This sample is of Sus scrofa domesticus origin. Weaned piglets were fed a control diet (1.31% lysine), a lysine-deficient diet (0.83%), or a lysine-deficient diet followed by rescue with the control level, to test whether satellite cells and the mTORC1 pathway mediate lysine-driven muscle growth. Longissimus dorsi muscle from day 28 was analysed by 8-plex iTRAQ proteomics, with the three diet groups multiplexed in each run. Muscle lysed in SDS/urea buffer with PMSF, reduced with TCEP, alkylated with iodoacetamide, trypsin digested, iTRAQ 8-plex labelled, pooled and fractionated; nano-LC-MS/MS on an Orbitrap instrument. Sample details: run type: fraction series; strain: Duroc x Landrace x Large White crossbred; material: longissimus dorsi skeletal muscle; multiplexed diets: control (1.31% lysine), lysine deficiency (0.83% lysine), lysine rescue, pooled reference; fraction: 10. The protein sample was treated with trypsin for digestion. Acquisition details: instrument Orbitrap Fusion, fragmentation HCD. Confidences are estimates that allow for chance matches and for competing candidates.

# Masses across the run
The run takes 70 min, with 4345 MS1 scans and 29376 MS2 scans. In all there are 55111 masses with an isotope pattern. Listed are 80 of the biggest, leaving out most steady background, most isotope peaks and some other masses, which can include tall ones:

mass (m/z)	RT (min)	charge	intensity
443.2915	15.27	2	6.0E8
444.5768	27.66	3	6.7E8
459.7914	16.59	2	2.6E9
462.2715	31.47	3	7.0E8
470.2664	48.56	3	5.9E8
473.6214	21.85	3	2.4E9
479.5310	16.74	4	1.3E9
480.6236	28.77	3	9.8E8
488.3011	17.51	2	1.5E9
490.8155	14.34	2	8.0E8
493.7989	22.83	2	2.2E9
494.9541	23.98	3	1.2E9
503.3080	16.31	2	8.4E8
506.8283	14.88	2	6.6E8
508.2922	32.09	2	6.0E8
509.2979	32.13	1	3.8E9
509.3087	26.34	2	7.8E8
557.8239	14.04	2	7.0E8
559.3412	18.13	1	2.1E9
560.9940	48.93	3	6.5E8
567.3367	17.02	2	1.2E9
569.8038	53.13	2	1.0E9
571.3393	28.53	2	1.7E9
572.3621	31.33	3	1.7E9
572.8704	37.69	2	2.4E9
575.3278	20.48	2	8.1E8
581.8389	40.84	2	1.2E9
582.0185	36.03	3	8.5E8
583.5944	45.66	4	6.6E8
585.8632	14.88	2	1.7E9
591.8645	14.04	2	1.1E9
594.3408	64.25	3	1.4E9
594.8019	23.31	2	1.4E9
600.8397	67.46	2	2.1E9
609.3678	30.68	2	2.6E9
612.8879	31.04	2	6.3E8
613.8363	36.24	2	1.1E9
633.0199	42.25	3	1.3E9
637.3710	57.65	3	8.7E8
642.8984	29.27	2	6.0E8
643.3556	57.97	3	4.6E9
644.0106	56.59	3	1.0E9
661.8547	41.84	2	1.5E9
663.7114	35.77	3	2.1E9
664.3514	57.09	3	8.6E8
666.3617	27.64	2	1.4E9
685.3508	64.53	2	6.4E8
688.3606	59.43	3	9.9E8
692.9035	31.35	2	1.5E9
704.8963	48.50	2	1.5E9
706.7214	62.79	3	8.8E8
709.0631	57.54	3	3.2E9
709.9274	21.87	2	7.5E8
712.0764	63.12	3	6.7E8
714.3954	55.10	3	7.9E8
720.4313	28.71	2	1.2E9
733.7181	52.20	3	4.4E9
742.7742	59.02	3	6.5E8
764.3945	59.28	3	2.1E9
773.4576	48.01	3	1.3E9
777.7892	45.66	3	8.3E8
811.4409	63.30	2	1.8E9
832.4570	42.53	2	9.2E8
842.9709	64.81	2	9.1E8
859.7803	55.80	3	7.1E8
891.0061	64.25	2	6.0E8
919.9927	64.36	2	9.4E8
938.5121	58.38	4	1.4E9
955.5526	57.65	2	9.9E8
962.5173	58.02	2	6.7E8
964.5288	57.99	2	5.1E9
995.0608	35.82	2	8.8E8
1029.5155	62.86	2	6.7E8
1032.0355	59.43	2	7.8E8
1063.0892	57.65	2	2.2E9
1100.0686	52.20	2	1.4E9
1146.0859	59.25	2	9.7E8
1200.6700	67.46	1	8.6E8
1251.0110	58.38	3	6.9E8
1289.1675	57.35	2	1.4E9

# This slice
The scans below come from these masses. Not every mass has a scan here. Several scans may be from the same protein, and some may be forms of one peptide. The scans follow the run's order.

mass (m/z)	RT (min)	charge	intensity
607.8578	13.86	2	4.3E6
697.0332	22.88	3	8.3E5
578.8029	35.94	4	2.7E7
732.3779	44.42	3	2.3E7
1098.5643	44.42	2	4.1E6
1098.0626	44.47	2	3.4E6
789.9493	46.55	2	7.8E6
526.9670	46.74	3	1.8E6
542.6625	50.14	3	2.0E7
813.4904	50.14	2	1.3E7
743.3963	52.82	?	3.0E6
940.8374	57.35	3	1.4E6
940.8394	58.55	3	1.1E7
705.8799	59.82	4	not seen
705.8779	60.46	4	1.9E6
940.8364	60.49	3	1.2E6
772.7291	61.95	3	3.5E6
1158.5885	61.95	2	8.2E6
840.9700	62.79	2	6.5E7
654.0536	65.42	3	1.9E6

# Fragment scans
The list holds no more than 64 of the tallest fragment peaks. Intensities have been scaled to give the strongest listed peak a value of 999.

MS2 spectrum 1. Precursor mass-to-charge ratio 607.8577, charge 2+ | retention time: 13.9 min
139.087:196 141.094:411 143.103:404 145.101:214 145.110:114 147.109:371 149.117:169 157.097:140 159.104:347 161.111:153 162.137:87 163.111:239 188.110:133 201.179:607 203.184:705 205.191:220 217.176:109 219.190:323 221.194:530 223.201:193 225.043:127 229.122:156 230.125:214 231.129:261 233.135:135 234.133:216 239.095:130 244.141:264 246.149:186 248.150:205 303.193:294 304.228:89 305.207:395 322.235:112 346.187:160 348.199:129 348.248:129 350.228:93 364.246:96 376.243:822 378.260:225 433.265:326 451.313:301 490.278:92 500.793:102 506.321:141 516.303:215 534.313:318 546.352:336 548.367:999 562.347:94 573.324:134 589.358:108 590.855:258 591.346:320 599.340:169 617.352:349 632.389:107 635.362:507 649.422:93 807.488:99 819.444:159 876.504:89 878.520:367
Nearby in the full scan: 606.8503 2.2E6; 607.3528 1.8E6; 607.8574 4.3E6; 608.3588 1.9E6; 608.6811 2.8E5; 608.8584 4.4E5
Leading candidate: no confident match

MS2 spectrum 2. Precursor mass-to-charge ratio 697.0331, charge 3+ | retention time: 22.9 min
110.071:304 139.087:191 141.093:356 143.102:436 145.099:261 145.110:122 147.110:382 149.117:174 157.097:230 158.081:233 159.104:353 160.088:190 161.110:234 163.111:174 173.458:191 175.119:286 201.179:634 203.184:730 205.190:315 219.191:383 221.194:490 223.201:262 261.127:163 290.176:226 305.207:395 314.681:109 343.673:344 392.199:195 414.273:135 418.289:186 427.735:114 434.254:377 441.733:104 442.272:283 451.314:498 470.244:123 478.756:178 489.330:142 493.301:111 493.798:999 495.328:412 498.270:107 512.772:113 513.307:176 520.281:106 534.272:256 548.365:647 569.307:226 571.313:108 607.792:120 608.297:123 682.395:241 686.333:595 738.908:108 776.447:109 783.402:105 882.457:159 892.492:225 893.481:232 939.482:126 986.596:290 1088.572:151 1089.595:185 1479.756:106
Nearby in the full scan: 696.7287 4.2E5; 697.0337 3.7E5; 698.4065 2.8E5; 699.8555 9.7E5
Leading candidate: [iTRAQ8plex]-EHDPVGQM[Oxidation]VNNPK[iTRAQ8plex]
Match probability: 99%
From: Exportin-2 (CSE1L, A0A0B8RZM8)
Identified fragments:
548.365: y2
686.333: b3
451.314: y1
434.254: b1
343.673: b3(2+)
110.071: imm. H
534.272: b7(2+)
392.199: b4(2+)
882.457: b5
939.482: b6
608.297: b8(2+) 13C
470.244: b6(2+)
607.792: b8(2+)
776.447: y4
571.313: b2
441.733: b5(2+)

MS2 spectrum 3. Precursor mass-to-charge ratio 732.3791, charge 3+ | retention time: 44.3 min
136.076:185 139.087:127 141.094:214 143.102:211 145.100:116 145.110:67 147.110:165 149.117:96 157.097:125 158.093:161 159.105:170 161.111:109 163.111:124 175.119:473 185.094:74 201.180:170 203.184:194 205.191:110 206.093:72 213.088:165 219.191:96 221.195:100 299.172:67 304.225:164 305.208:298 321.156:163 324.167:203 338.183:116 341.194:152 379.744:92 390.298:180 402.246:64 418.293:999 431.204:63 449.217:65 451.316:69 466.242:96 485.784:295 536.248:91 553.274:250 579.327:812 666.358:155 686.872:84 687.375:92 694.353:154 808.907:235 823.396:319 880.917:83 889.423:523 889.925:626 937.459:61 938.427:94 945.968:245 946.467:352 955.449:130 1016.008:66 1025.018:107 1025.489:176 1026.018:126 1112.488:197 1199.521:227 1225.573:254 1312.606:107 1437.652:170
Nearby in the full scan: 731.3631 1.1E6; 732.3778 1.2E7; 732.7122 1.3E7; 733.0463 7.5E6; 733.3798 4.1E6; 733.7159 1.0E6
Leading candidate: [iTRAQ8plex]-IPSRPDISSDEDIQYR
Match probability: 99%
From: Trifunctional enzyme subunit alpha, mitochondrial (HADHA, Q29554)
Identified fragments:
579.327: y4
889.925: y15(2+) 13C
889.423: y15(2+)
175.119: y1
823.396: y6
485.784: b6(2+)
1225.573: y10
553.274: internal PSRPD
808.907: b12(2+)
1112.488: y9
136.076: imm. Y
1437.652: y12
213.088: internal PD
321.156: y2-17
158.093: y1-17
666.358: internal PSRPDI
694.353: y5
341.194: internal PSR
157.097: internal PS-28
338.183: y2
466.242: y3
938.427: y7
379.744: b4(2+)
687.375: b10(2+) 13C
686.872: b10(2+)
880.917: y15-17(2+)
185.094: internal PS
449.217: y3-17

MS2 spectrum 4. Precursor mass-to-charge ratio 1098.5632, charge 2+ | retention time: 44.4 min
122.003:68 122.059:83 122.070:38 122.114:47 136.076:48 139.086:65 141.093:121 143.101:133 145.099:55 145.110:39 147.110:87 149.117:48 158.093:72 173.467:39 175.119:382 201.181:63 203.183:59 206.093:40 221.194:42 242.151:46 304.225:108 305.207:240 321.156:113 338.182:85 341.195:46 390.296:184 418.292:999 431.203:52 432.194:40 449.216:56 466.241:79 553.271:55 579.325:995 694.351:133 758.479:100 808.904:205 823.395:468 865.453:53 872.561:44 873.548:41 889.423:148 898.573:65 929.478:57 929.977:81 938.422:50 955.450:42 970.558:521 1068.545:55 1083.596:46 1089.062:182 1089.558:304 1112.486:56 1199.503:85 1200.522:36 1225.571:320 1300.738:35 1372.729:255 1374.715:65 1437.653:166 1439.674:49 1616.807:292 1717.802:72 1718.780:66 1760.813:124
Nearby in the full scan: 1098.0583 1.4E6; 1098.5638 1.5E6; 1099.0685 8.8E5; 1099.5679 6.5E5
Leading candidate: [iTRAQ8plex]-IPSRPDISSDEDIQYR at M+1
Match probability: 99%
From: Trifunctional enzyme subunit alpha, mitochondrial (HADHA, Q29554)
Identified fragments:
418.292: b1
579.325: y4
970.558: b6
823.395: y6
175.119: y1
1225.571: y10
1089.558: precursor-17(2+)
1616.807: b12
1372.729: b10
808.904: b12(2+)
1089.062: precursor-18(2+)
1437.653: y12
889.423: y15(2+)
694.351: y5
1760.813: y15-17
321.156: y2-17
758.479: b4
338.182: y2
929.977: b14(2+) 13C
466.241: y3
158.093: y1-17
929.478: b14(2+)
449.216: y3-17
1112.486: y9
553.271: internal PSRPD
865.453: b13(2+)
938.422: y7
136.076: imm. Y
341.195: internal PSR
242.151: internal IQ

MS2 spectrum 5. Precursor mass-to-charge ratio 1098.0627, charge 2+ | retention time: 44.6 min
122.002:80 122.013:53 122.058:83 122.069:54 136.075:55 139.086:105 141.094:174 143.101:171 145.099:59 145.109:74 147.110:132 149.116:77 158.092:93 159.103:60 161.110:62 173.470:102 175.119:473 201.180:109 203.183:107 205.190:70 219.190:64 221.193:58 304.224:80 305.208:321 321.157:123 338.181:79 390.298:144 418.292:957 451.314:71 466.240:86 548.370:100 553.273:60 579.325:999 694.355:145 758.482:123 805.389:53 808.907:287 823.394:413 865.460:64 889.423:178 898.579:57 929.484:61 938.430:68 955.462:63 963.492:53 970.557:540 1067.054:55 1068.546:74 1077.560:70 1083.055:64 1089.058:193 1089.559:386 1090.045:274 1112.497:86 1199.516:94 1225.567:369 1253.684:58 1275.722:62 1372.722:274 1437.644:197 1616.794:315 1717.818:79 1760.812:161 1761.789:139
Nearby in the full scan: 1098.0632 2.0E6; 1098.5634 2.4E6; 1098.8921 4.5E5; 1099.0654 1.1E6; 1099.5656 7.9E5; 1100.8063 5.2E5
Same neutral mass as scan 3, at another charge and at about the same time. Recurring here: scan 3's y4, y5, y6, y7, y9, y10, y12 and y15(2+).
Leading candidate: [iTRAQ8plex]-IPSRPDISSDEDIQYR
Match probability: 99%
From: Trifunctional enzyme subunit alpha, mitochondrial (HADHA, Q29554)
Identified fragments:
579.325: y4
418.292: b1
970.557: b6
175.119: y1
823.394: y6
1089.559: precursor-17(2+)
1225.567: y10
1616.794: b12
808.907: b12(2+)
1372.722: b10
1437.644: y12
1089.058: precursor-18(2+)
889.423: y15(2+)
1760.812: y15-17
694.355: y5
390.298: a1
758.482: b4
321.157: y2-17
158.092: y1-17
466.240: y3
1112.497: y9
338.181: y2
938.430: y7
865.460: b13(2+)
929.484: b14(2+)
553.273: internal PSRPD
136.075: imm. Y
805.389: y6-18

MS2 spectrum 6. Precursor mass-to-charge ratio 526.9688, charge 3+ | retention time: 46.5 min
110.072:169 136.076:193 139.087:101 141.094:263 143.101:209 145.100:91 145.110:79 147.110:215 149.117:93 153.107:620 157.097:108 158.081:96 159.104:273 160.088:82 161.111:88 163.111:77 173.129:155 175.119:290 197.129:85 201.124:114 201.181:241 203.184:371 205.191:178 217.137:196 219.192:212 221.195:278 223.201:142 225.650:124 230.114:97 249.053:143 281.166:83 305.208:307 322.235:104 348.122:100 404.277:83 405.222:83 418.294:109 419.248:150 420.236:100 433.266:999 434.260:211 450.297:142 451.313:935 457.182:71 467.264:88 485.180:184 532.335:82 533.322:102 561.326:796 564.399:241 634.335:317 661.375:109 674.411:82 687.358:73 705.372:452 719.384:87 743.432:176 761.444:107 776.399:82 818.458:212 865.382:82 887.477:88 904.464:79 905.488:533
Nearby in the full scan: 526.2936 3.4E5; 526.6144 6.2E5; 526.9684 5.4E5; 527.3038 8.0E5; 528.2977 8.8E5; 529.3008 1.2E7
Leading candidate: [iTRAQ8plex]-QQISLATQMVR
Match probability: 99%
From: T-complex protein 1 subunit epsilon (A0A8D1CTH2)
Identified fragments:
433.266: b1
561.326: b2
905.488: y8
705.372: y6
634.335: y5
175.119: y1
818.458: y7
743.432: b4-18
761.444: b4
887.477: y8-18
405.222: y3
674.411: b3
687.358: y6-18

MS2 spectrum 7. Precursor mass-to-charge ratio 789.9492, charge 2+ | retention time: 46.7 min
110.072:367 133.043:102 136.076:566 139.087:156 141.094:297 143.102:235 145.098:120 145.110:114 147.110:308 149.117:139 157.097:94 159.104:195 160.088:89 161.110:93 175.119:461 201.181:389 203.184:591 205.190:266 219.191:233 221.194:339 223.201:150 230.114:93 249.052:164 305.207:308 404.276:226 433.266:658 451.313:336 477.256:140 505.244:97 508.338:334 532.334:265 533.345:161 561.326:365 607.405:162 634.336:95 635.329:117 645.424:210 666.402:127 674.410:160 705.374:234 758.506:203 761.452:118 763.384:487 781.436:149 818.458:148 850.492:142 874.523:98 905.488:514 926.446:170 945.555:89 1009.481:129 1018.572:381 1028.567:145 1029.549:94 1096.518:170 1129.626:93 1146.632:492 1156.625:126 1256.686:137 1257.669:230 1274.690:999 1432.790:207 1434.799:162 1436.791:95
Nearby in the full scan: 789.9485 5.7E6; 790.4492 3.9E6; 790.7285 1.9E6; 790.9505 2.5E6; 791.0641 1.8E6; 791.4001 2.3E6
Same neutral mass as scan 6, at another charge and at about the same time. The peaks in common include that scan's b2, b3, b4, y1, y5, y6, y7 and y8.
Leading candidate: [iTRAQ8plex]-QQISLATQMVR
Match probability: 99%
From: T-complex protein 1 subunit epsilon (A0A8D1CTH2)
Identified fragments:
433.266: b1
905.488: y8
1146.632: y10
175.119: y1
1018.572: y9
561.326: b2
705.374: y6
674.410: b3
781.436: precursor-17(2+)
818.458: y7
761.452: b4
874.523: b5
634.336: y5
945.555: b6

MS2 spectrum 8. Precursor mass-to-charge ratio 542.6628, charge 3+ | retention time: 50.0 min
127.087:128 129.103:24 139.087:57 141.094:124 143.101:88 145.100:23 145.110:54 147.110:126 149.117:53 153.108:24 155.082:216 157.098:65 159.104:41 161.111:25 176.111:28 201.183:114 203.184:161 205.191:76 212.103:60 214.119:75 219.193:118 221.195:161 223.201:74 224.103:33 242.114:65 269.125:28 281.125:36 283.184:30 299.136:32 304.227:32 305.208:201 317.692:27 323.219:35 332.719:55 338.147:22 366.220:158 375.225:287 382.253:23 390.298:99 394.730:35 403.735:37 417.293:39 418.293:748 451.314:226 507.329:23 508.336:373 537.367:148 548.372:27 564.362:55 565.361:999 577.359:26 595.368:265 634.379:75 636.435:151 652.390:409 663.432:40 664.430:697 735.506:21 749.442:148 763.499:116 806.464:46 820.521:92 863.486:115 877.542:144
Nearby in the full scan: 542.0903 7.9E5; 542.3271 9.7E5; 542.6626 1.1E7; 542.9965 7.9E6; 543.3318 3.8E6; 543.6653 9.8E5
Leading candidate: [iTRAQ8plex]-LFVREPEK[iTRAQ8plex]
Match probability: 85%
Alternative assignments: anything else (15%)
From: Protein kinase C (PRKCQ, A0A0B8RTC1)
Identified fragments:
565.361: b2
418.293: b1
664.430: b3
451.314: y1
305.208: tag ion
636.435: a3
537.367: a2
390.298: a1
820.521: b4
806.464: y4
403.735: y4(2+)
394.730: y4-18(2+)

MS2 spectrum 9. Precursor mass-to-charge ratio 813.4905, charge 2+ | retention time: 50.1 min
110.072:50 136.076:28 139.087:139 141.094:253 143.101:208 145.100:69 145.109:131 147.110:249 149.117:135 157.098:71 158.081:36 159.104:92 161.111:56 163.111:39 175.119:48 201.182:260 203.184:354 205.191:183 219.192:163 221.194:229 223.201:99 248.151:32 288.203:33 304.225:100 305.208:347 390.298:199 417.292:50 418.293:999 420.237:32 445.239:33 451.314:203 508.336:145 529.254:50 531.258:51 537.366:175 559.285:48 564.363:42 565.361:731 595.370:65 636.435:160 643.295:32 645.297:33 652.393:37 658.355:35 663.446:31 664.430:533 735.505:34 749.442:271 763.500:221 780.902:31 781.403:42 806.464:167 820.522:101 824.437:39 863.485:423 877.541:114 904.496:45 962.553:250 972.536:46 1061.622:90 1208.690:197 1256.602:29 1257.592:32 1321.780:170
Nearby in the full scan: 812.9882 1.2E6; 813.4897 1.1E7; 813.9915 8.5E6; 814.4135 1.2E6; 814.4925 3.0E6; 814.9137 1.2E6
Same neutral mass as scan 8, at another charge and at about the same time. Shared peaks include scan 8's b1, b2, b3, b4, y1 and y4.
Leading candidate: [iTRAQ8plex]-LFVREPEK[iTRAQ8plex]
Match probability: 90%
From: Protein kinase C (PRKCQ, A0A0B8RTC1)
Identified fragments:
418.293: b1
565.361: b2
664.430: b3
962.553: y5
451.314: y1
390.298: a1
1208.690: y7
537.366: a2
806.464: y4
636.435: a3
820.522: b4
1061.622: y6

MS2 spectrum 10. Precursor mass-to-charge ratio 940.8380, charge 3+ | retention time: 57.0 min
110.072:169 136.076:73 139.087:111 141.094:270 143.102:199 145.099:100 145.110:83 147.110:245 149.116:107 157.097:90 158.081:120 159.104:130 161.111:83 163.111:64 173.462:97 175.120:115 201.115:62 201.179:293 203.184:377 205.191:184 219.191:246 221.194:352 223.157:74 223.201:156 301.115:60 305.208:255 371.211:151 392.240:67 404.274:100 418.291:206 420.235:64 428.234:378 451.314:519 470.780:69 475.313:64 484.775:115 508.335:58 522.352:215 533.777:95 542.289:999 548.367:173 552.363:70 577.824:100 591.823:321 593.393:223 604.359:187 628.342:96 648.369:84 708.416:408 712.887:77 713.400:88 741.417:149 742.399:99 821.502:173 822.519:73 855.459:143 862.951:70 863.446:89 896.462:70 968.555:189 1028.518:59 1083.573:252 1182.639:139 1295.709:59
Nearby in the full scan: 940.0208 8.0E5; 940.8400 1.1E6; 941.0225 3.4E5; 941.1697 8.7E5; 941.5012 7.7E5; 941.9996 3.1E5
Leading candidate: [iTRAQ8plex]-LGEHNIDVLEGNEQFIN[Deamidated]AAK[iTRAQ8plex]
Match probability: 99%
From: Trypsin (P00761)
Identified fragments:
542.289: b7(2+)
451.314: y1
708.416: y4
428.234: b5(2+)
591.823: b8(2+)
1083.573: b7
593.393: y3
522.352: y2
418.291: b1
968.555: b6
604.359: b3
821.502: y5
110.072: imm. H
371.211: b4(2+)
741.417: b4
855.459: b5
1182.639: b8
484.775: b6(2+)
533.777: b7-17(2+)
863.446: b13(2+) 13C
648.369: b9(2+)
712.887: b10(2+)
862.951: b13(2+)
475.313: b2
301.115: internal EGN
1295.709: b9

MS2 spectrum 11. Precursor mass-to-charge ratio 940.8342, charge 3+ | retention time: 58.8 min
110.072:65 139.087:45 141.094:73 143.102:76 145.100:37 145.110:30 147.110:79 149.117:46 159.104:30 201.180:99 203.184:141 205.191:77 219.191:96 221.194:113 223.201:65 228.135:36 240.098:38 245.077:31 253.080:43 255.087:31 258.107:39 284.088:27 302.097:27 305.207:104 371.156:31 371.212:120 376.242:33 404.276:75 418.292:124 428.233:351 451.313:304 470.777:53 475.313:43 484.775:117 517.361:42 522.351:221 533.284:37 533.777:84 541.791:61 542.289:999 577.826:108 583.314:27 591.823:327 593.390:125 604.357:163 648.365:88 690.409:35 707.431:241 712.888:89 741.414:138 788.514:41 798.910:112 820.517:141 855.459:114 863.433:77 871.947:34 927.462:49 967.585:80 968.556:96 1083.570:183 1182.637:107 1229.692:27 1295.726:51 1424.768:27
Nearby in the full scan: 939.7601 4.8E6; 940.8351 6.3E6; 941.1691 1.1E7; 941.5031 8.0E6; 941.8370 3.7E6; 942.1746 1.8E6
Same precursor as scan 10, but 2 min later. A modification may sit on another residue here, which would move the fragments between the two sites. The peaks in common include that scan's b8, b8(2+), b9, b9(2+), b10(2+), y1, y2 and y3.
Leading candidate: [iTRAQ8plex]-LGEHNIDVLEGN[Deamidated]EQFINAAK[iTRAQ8plex]
Match probability: 95%
From: Trypsin (P00761)
Identified fragments:
542.289: b7(2+)
428.233: b5(2+)
591.823: b8(2+)
451.313: y1
707.431: y4
522.351: y2
1083.570: b7
604.357: b3
820.517: y5
741.414: b4
593.390: y3
418.292: b1
371.212: b4(2+)
484.775: b6(2+)
855.459: b5
798.910: b12(2+)
1182.637: b8
712.888: b10(2+)
648.365: b9(2+)
533.777: b7-17(2+)
967.585: y6
863.433: b13(2+)
110.072: imm. H
1295.726: b9
927.462: b14(2+)
475.313: b2
258.107: internal EQ
240.098: internal EQ-18
533.284: b7-18(2+)
228.135: internal NI
690.409: y4-17
245.077: internal N[Deamidated]E
1424.768: b10
284.088: internal EGN[Deamidated]-18
302.097: internal EGN[Deamidated]
583.314: b8-17(2+)

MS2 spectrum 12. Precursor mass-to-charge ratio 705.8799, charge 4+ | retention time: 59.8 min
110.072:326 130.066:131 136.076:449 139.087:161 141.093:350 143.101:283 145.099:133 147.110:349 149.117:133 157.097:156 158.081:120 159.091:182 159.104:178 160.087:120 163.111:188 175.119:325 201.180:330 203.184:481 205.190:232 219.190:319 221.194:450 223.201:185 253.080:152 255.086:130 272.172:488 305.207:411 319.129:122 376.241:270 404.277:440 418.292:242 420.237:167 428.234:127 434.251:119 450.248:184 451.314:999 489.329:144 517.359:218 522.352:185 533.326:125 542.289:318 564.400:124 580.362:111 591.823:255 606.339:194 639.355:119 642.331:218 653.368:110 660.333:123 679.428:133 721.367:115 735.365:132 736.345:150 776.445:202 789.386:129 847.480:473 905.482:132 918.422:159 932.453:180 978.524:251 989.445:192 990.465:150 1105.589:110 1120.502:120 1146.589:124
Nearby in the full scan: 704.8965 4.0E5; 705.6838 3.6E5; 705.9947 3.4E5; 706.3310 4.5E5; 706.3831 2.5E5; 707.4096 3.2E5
Leading candidate: [iTRAQ8plex]-LGEHNIDVLEGNEQFINAAK[iTRAQ8plex] at M+1
Match probability: 30%
Alternative assignments: [iTRAQ8plex]-LGEHNIDVLEGN[Deamidated]EQFINAAK[iTRAQ8plex] (10%); [iTRAQ8plex]-LGEHNIDVLEGNEQFIN[Deamidated]AAK[iTRAQ8plex] (5%); anything else (55%)
From: Trypsin (P00761), if the peptide is right
Identified fragments (best match):
451.314: y1
110.072: imm. H
542.289: b7(2+)
591.823: b8(2+)
418.292: b1
522.352: y2
428.234: b5(2+)
639.355: b9-18(2+)

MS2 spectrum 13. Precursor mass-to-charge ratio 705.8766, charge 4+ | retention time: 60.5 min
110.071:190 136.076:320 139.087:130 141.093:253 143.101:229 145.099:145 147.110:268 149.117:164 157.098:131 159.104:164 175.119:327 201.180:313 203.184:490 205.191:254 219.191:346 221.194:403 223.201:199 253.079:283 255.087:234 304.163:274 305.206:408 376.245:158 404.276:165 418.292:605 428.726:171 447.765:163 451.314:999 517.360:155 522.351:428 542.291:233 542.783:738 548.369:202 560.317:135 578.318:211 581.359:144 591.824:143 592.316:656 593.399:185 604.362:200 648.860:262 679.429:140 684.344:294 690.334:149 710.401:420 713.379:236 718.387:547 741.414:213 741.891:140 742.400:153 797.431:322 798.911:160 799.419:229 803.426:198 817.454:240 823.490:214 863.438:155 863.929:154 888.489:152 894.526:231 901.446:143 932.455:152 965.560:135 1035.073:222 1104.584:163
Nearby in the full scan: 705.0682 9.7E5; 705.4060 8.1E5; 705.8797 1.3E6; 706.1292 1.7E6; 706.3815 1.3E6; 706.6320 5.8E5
The same neutral mass as scan 11, in a different charge state, but 2 min later. A modification may sit on another residue here, which would move the fragments between the two sites. Recurring here: that scan's b1, b3, b4, b12(2+), b13(2+), y1, y2 and y3.
Leading candidate: [iTRAQ8plex]-LGEHN[Deamidated]IDVLEGNEQFINAAK[iTRAQ8plex]
Match probability: 95%
From: Trypsin (P00761)
Identified fragments:
451.314: y1
542.783: b7(2+)
592.316: b8(2+)
418.292: b1
522.351: y2
648.860: b9(2+)
713.379: b10(2+)
799.419: b12(2+) 13C
741.414: b4
604.362: b3
110.071: imm. H
593.399: y3
428.726: b5(2+)
798.911: b12(2+)
863.438: b13(2+)
741.891: b11(2+)

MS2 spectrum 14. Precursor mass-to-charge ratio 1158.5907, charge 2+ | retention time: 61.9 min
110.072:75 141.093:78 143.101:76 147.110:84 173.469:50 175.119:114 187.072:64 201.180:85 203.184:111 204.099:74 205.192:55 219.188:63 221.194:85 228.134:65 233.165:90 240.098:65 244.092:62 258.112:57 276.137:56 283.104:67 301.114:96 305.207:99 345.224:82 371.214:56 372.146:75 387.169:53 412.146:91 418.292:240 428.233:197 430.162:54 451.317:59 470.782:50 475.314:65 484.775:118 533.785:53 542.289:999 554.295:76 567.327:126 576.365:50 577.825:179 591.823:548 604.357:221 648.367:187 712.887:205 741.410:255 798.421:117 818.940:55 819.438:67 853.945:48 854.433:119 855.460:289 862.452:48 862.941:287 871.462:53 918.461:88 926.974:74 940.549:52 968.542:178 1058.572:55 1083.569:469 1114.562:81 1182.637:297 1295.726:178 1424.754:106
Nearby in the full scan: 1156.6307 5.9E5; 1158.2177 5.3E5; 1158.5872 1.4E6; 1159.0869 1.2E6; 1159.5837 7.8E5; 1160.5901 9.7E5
Against scan 13, this peptide measures about 504.31 Da lighter. Recurring here: scan 13's b1, b3 and b4.
Leading candidate: [iTRAQ8plex]-LGEHNIDVLEGNEQFINA
Match probability: 99%
From: Trypsin (P00761)
Identified fragments:
1083.569: b7
1182.637: b8
855.460: b5
862.941: b13(2+)
741.410: b4
418.292: b1
604.357: b3
712.887: b10(2+)
648.367: b9(2+)
1295.726: b9
968.542: b6
854.433: b13-17(2+)
798.421: b12(2+)
1424.754: b10
301.114: internal EGN
918.461: b14-17(2+)
110.072: imm. H
204.099: y2
926.974: b14(2+)
283.104: internal EGN-18
475.314: b2
228.134: internal NI
187.072: y2-17
244.092: internal NE
940.549: a6
576.365: a3
853.945: b13-18(2+)

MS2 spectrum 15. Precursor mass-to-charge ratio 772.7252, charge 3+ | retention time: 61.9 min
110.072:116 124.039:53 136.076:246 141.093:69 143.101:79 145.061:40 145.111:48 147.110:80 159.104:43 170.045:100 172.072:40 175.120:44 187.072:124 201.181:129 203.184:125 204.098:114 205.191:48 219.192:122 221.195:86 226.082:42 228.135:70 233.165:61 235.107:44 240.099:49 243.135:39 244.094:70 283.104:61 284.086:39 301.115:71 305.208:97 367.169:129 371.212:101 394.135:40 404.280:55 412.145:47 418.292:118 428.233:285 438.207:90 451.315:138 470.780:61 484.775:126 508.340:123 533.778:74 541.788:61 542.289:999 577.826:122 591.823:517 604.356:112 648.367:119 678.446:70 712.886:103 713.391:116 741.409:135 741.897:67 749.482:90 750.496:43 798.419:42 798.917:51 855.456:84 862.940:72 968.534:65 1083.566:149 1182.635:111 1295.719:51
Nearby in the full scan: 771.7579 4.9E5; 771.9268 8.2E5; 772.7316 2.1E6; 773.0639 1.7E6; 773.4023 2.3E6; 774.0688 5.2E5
Same neutral mass as scan 14, at another charge and at about the same time. Recurring here: that scan's b7, b8, b9, b9(2+), b10(2+), b12(2+), b13(2+) and y2.
Leading candidate: [iTRAQ8plex]-LGEHNIDVLEGNEQFINA
Match probability: 99%
From: Trypsin (P00761)
Identified fragments:
542.289: b7(2+)
591.823: b8(2+)
428.233: b5(2+)
1083.566: b7
741.409: b4
484.775: b6(2+)
187.072: y2-17
648.367: b9(2+)
418.292: b1
110.072: imm. H
713.391: b10(2+) 13C
204.098: y2
604.356: b3
1182.635: b8
712.886: b10(2+)
371.212: b4(2+)
855.456: b5
533.778: b7-17(2+)
862.940: b13(2+)
301.115: internal EGN
228.135: internal NI
244.094: internal NE
968.534: b6
283.104: internal EGN-18
1295.719: b9
798.917: b12(2+) 13C
798.419: b12(2+)
226.082: internal NE-18
172.072: internal GN
243.135: internal LE

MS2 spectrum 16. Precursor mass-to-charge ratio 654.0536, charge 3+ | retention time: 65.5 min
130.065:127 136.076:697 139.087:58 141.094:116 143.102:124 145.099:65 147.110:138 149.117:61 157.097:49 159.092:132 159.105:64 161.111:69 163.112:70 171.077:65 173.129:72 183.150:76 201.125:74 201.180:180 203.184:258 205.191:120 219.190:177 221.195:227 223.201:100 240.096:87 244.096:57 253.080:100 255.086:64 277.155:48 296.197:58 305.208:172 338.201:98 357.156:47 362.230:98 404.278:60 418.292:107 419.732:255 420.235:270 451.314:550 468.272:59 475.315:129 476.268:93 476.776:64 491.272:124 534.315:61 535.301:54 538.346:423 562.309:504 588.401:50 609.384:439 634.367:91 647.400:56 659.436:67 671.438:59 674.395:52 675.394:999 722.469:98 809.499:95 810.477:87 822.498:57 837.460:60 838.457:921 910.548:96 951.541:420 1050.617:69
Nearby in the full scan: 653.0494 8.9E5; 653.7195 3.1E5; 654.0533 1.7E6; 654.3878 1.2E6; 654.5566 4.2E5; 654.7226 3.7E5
Leading candidate: [iTRAQ8plex]-DAAIYLVTSLASK[iTRAQ8plex]
Match probability: 99%
From: Exportin-2 (CSE1L, A0A0B8RZM8)
Identified fragments:
675.394: b4
838.457: b5
136.076: imm. Y
451.314: y1
562.309: b3
609.384: y3
538.346: y2
951.541: b6
420.235: b1
491.272: b2
722.469: y4
910.548: y6
809.499: y5
1050.617: b7
534.315: a3
647.400: a4
277.155: internal IY

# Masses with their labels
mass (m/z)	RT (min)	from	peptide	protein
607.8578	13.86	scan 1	not assigned	-
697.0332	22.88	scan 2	[iTRAQ8plex]-EHDPVGQM[Oxidation]VNNPK[iTRAQ8plex]	CSE1L
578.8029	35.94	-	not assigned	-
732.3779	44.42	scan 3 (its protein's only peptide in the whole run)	[iTRAQ8plex]-IPSRPDISSDEDIQYR	HADHA (rests on one peptide)
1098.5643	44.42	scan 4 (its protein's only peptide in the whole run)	[iTRAQ8plex]-IPSRPDISSDEDIQYR at M+1	HADHA (rests on one peptide)
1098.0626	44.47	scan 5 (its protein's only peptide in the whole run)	[iTRAQ8plex]-IPSRPDISSDEDIQYR	HADHA (rests on one peptide)
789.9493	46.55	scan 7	[iTRAQ8plex]-QQISLATQMVR	T-complex protein 1 subunit epsilon (A0A8D1CTH2)
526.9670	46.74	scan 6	[iTRAQ8plex]-QQISLATQMVR	T-complex protein 1 subunit epsilon (A0A8D1CTH2)
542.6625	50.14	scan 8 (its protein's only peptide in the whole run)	[iTRAQ8plex]-LFVREPEK[iTRAQ8plex]	PRKCQ (rests on one peptide)
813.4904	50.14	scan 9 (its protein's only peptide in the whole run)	[iTRAQ8plex]-LFVREPEK[iTRAQ8plex]	PRKCQ (rests on one peptide)
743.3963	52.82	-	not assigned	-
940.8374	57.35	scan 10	[iTRAQ8plex]-LGEHNIDVLEGNEQFIN[Deamidated]AAK[iTRAQ8plex]	Trypsin (P00761)
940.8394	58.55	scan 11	[iTRAQ8plex]-LGEHNIDVLEGN[Deamidated]EQFINAAK[iTRAQ8plex]	Trypsin (P00761)
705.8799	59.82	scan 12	[iTRAQ8plex]-LGEHNIDVLEGNEQFINAAK[iTRAQ8plex] at M+1 (only a guess)	Trypsin (P00761), if the peptide is right
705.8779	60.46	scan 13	[iTRAQ8plex]-LGEHN[Deamidated]IDVLEGNEQFINAAK[iTRAQ8plex]	Trypsin (P00761)
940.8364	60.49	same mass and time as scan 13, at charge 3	[iTRAQ8plex]-LGEHN[Deamidated]IDVLEGNEQFINAAK[iTRAQ8plex]	Trypsin (P00761)
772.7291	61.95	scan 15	[iTRAQ8plex]-LGEHNIDVLEGNEQFINA	Trypsin (P00761)
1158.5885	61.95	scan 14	[iTRAQ8plex]-LGEHNIDVLEGNEQFINA	Trypsin (P00761)
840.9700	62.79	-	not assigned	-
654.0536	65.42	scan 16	[iTRAQ8plex]-DAAIYLVTSLASK[iTRAQ8plex]	CSE1L

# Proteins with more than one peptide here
- Scans 2 and 16: 2 peptides of Exportin-2 (CSE1L, A0A0B8RZM8). These scans cover residues 428-440 and 913-925 of its 971 residues.
- Scans 10, 11, 13, 14 and 15: 2 peptides of Trypsin (P00761). These scans cover residues 58-77 of its 231 residues. Scan 12 may belong here too.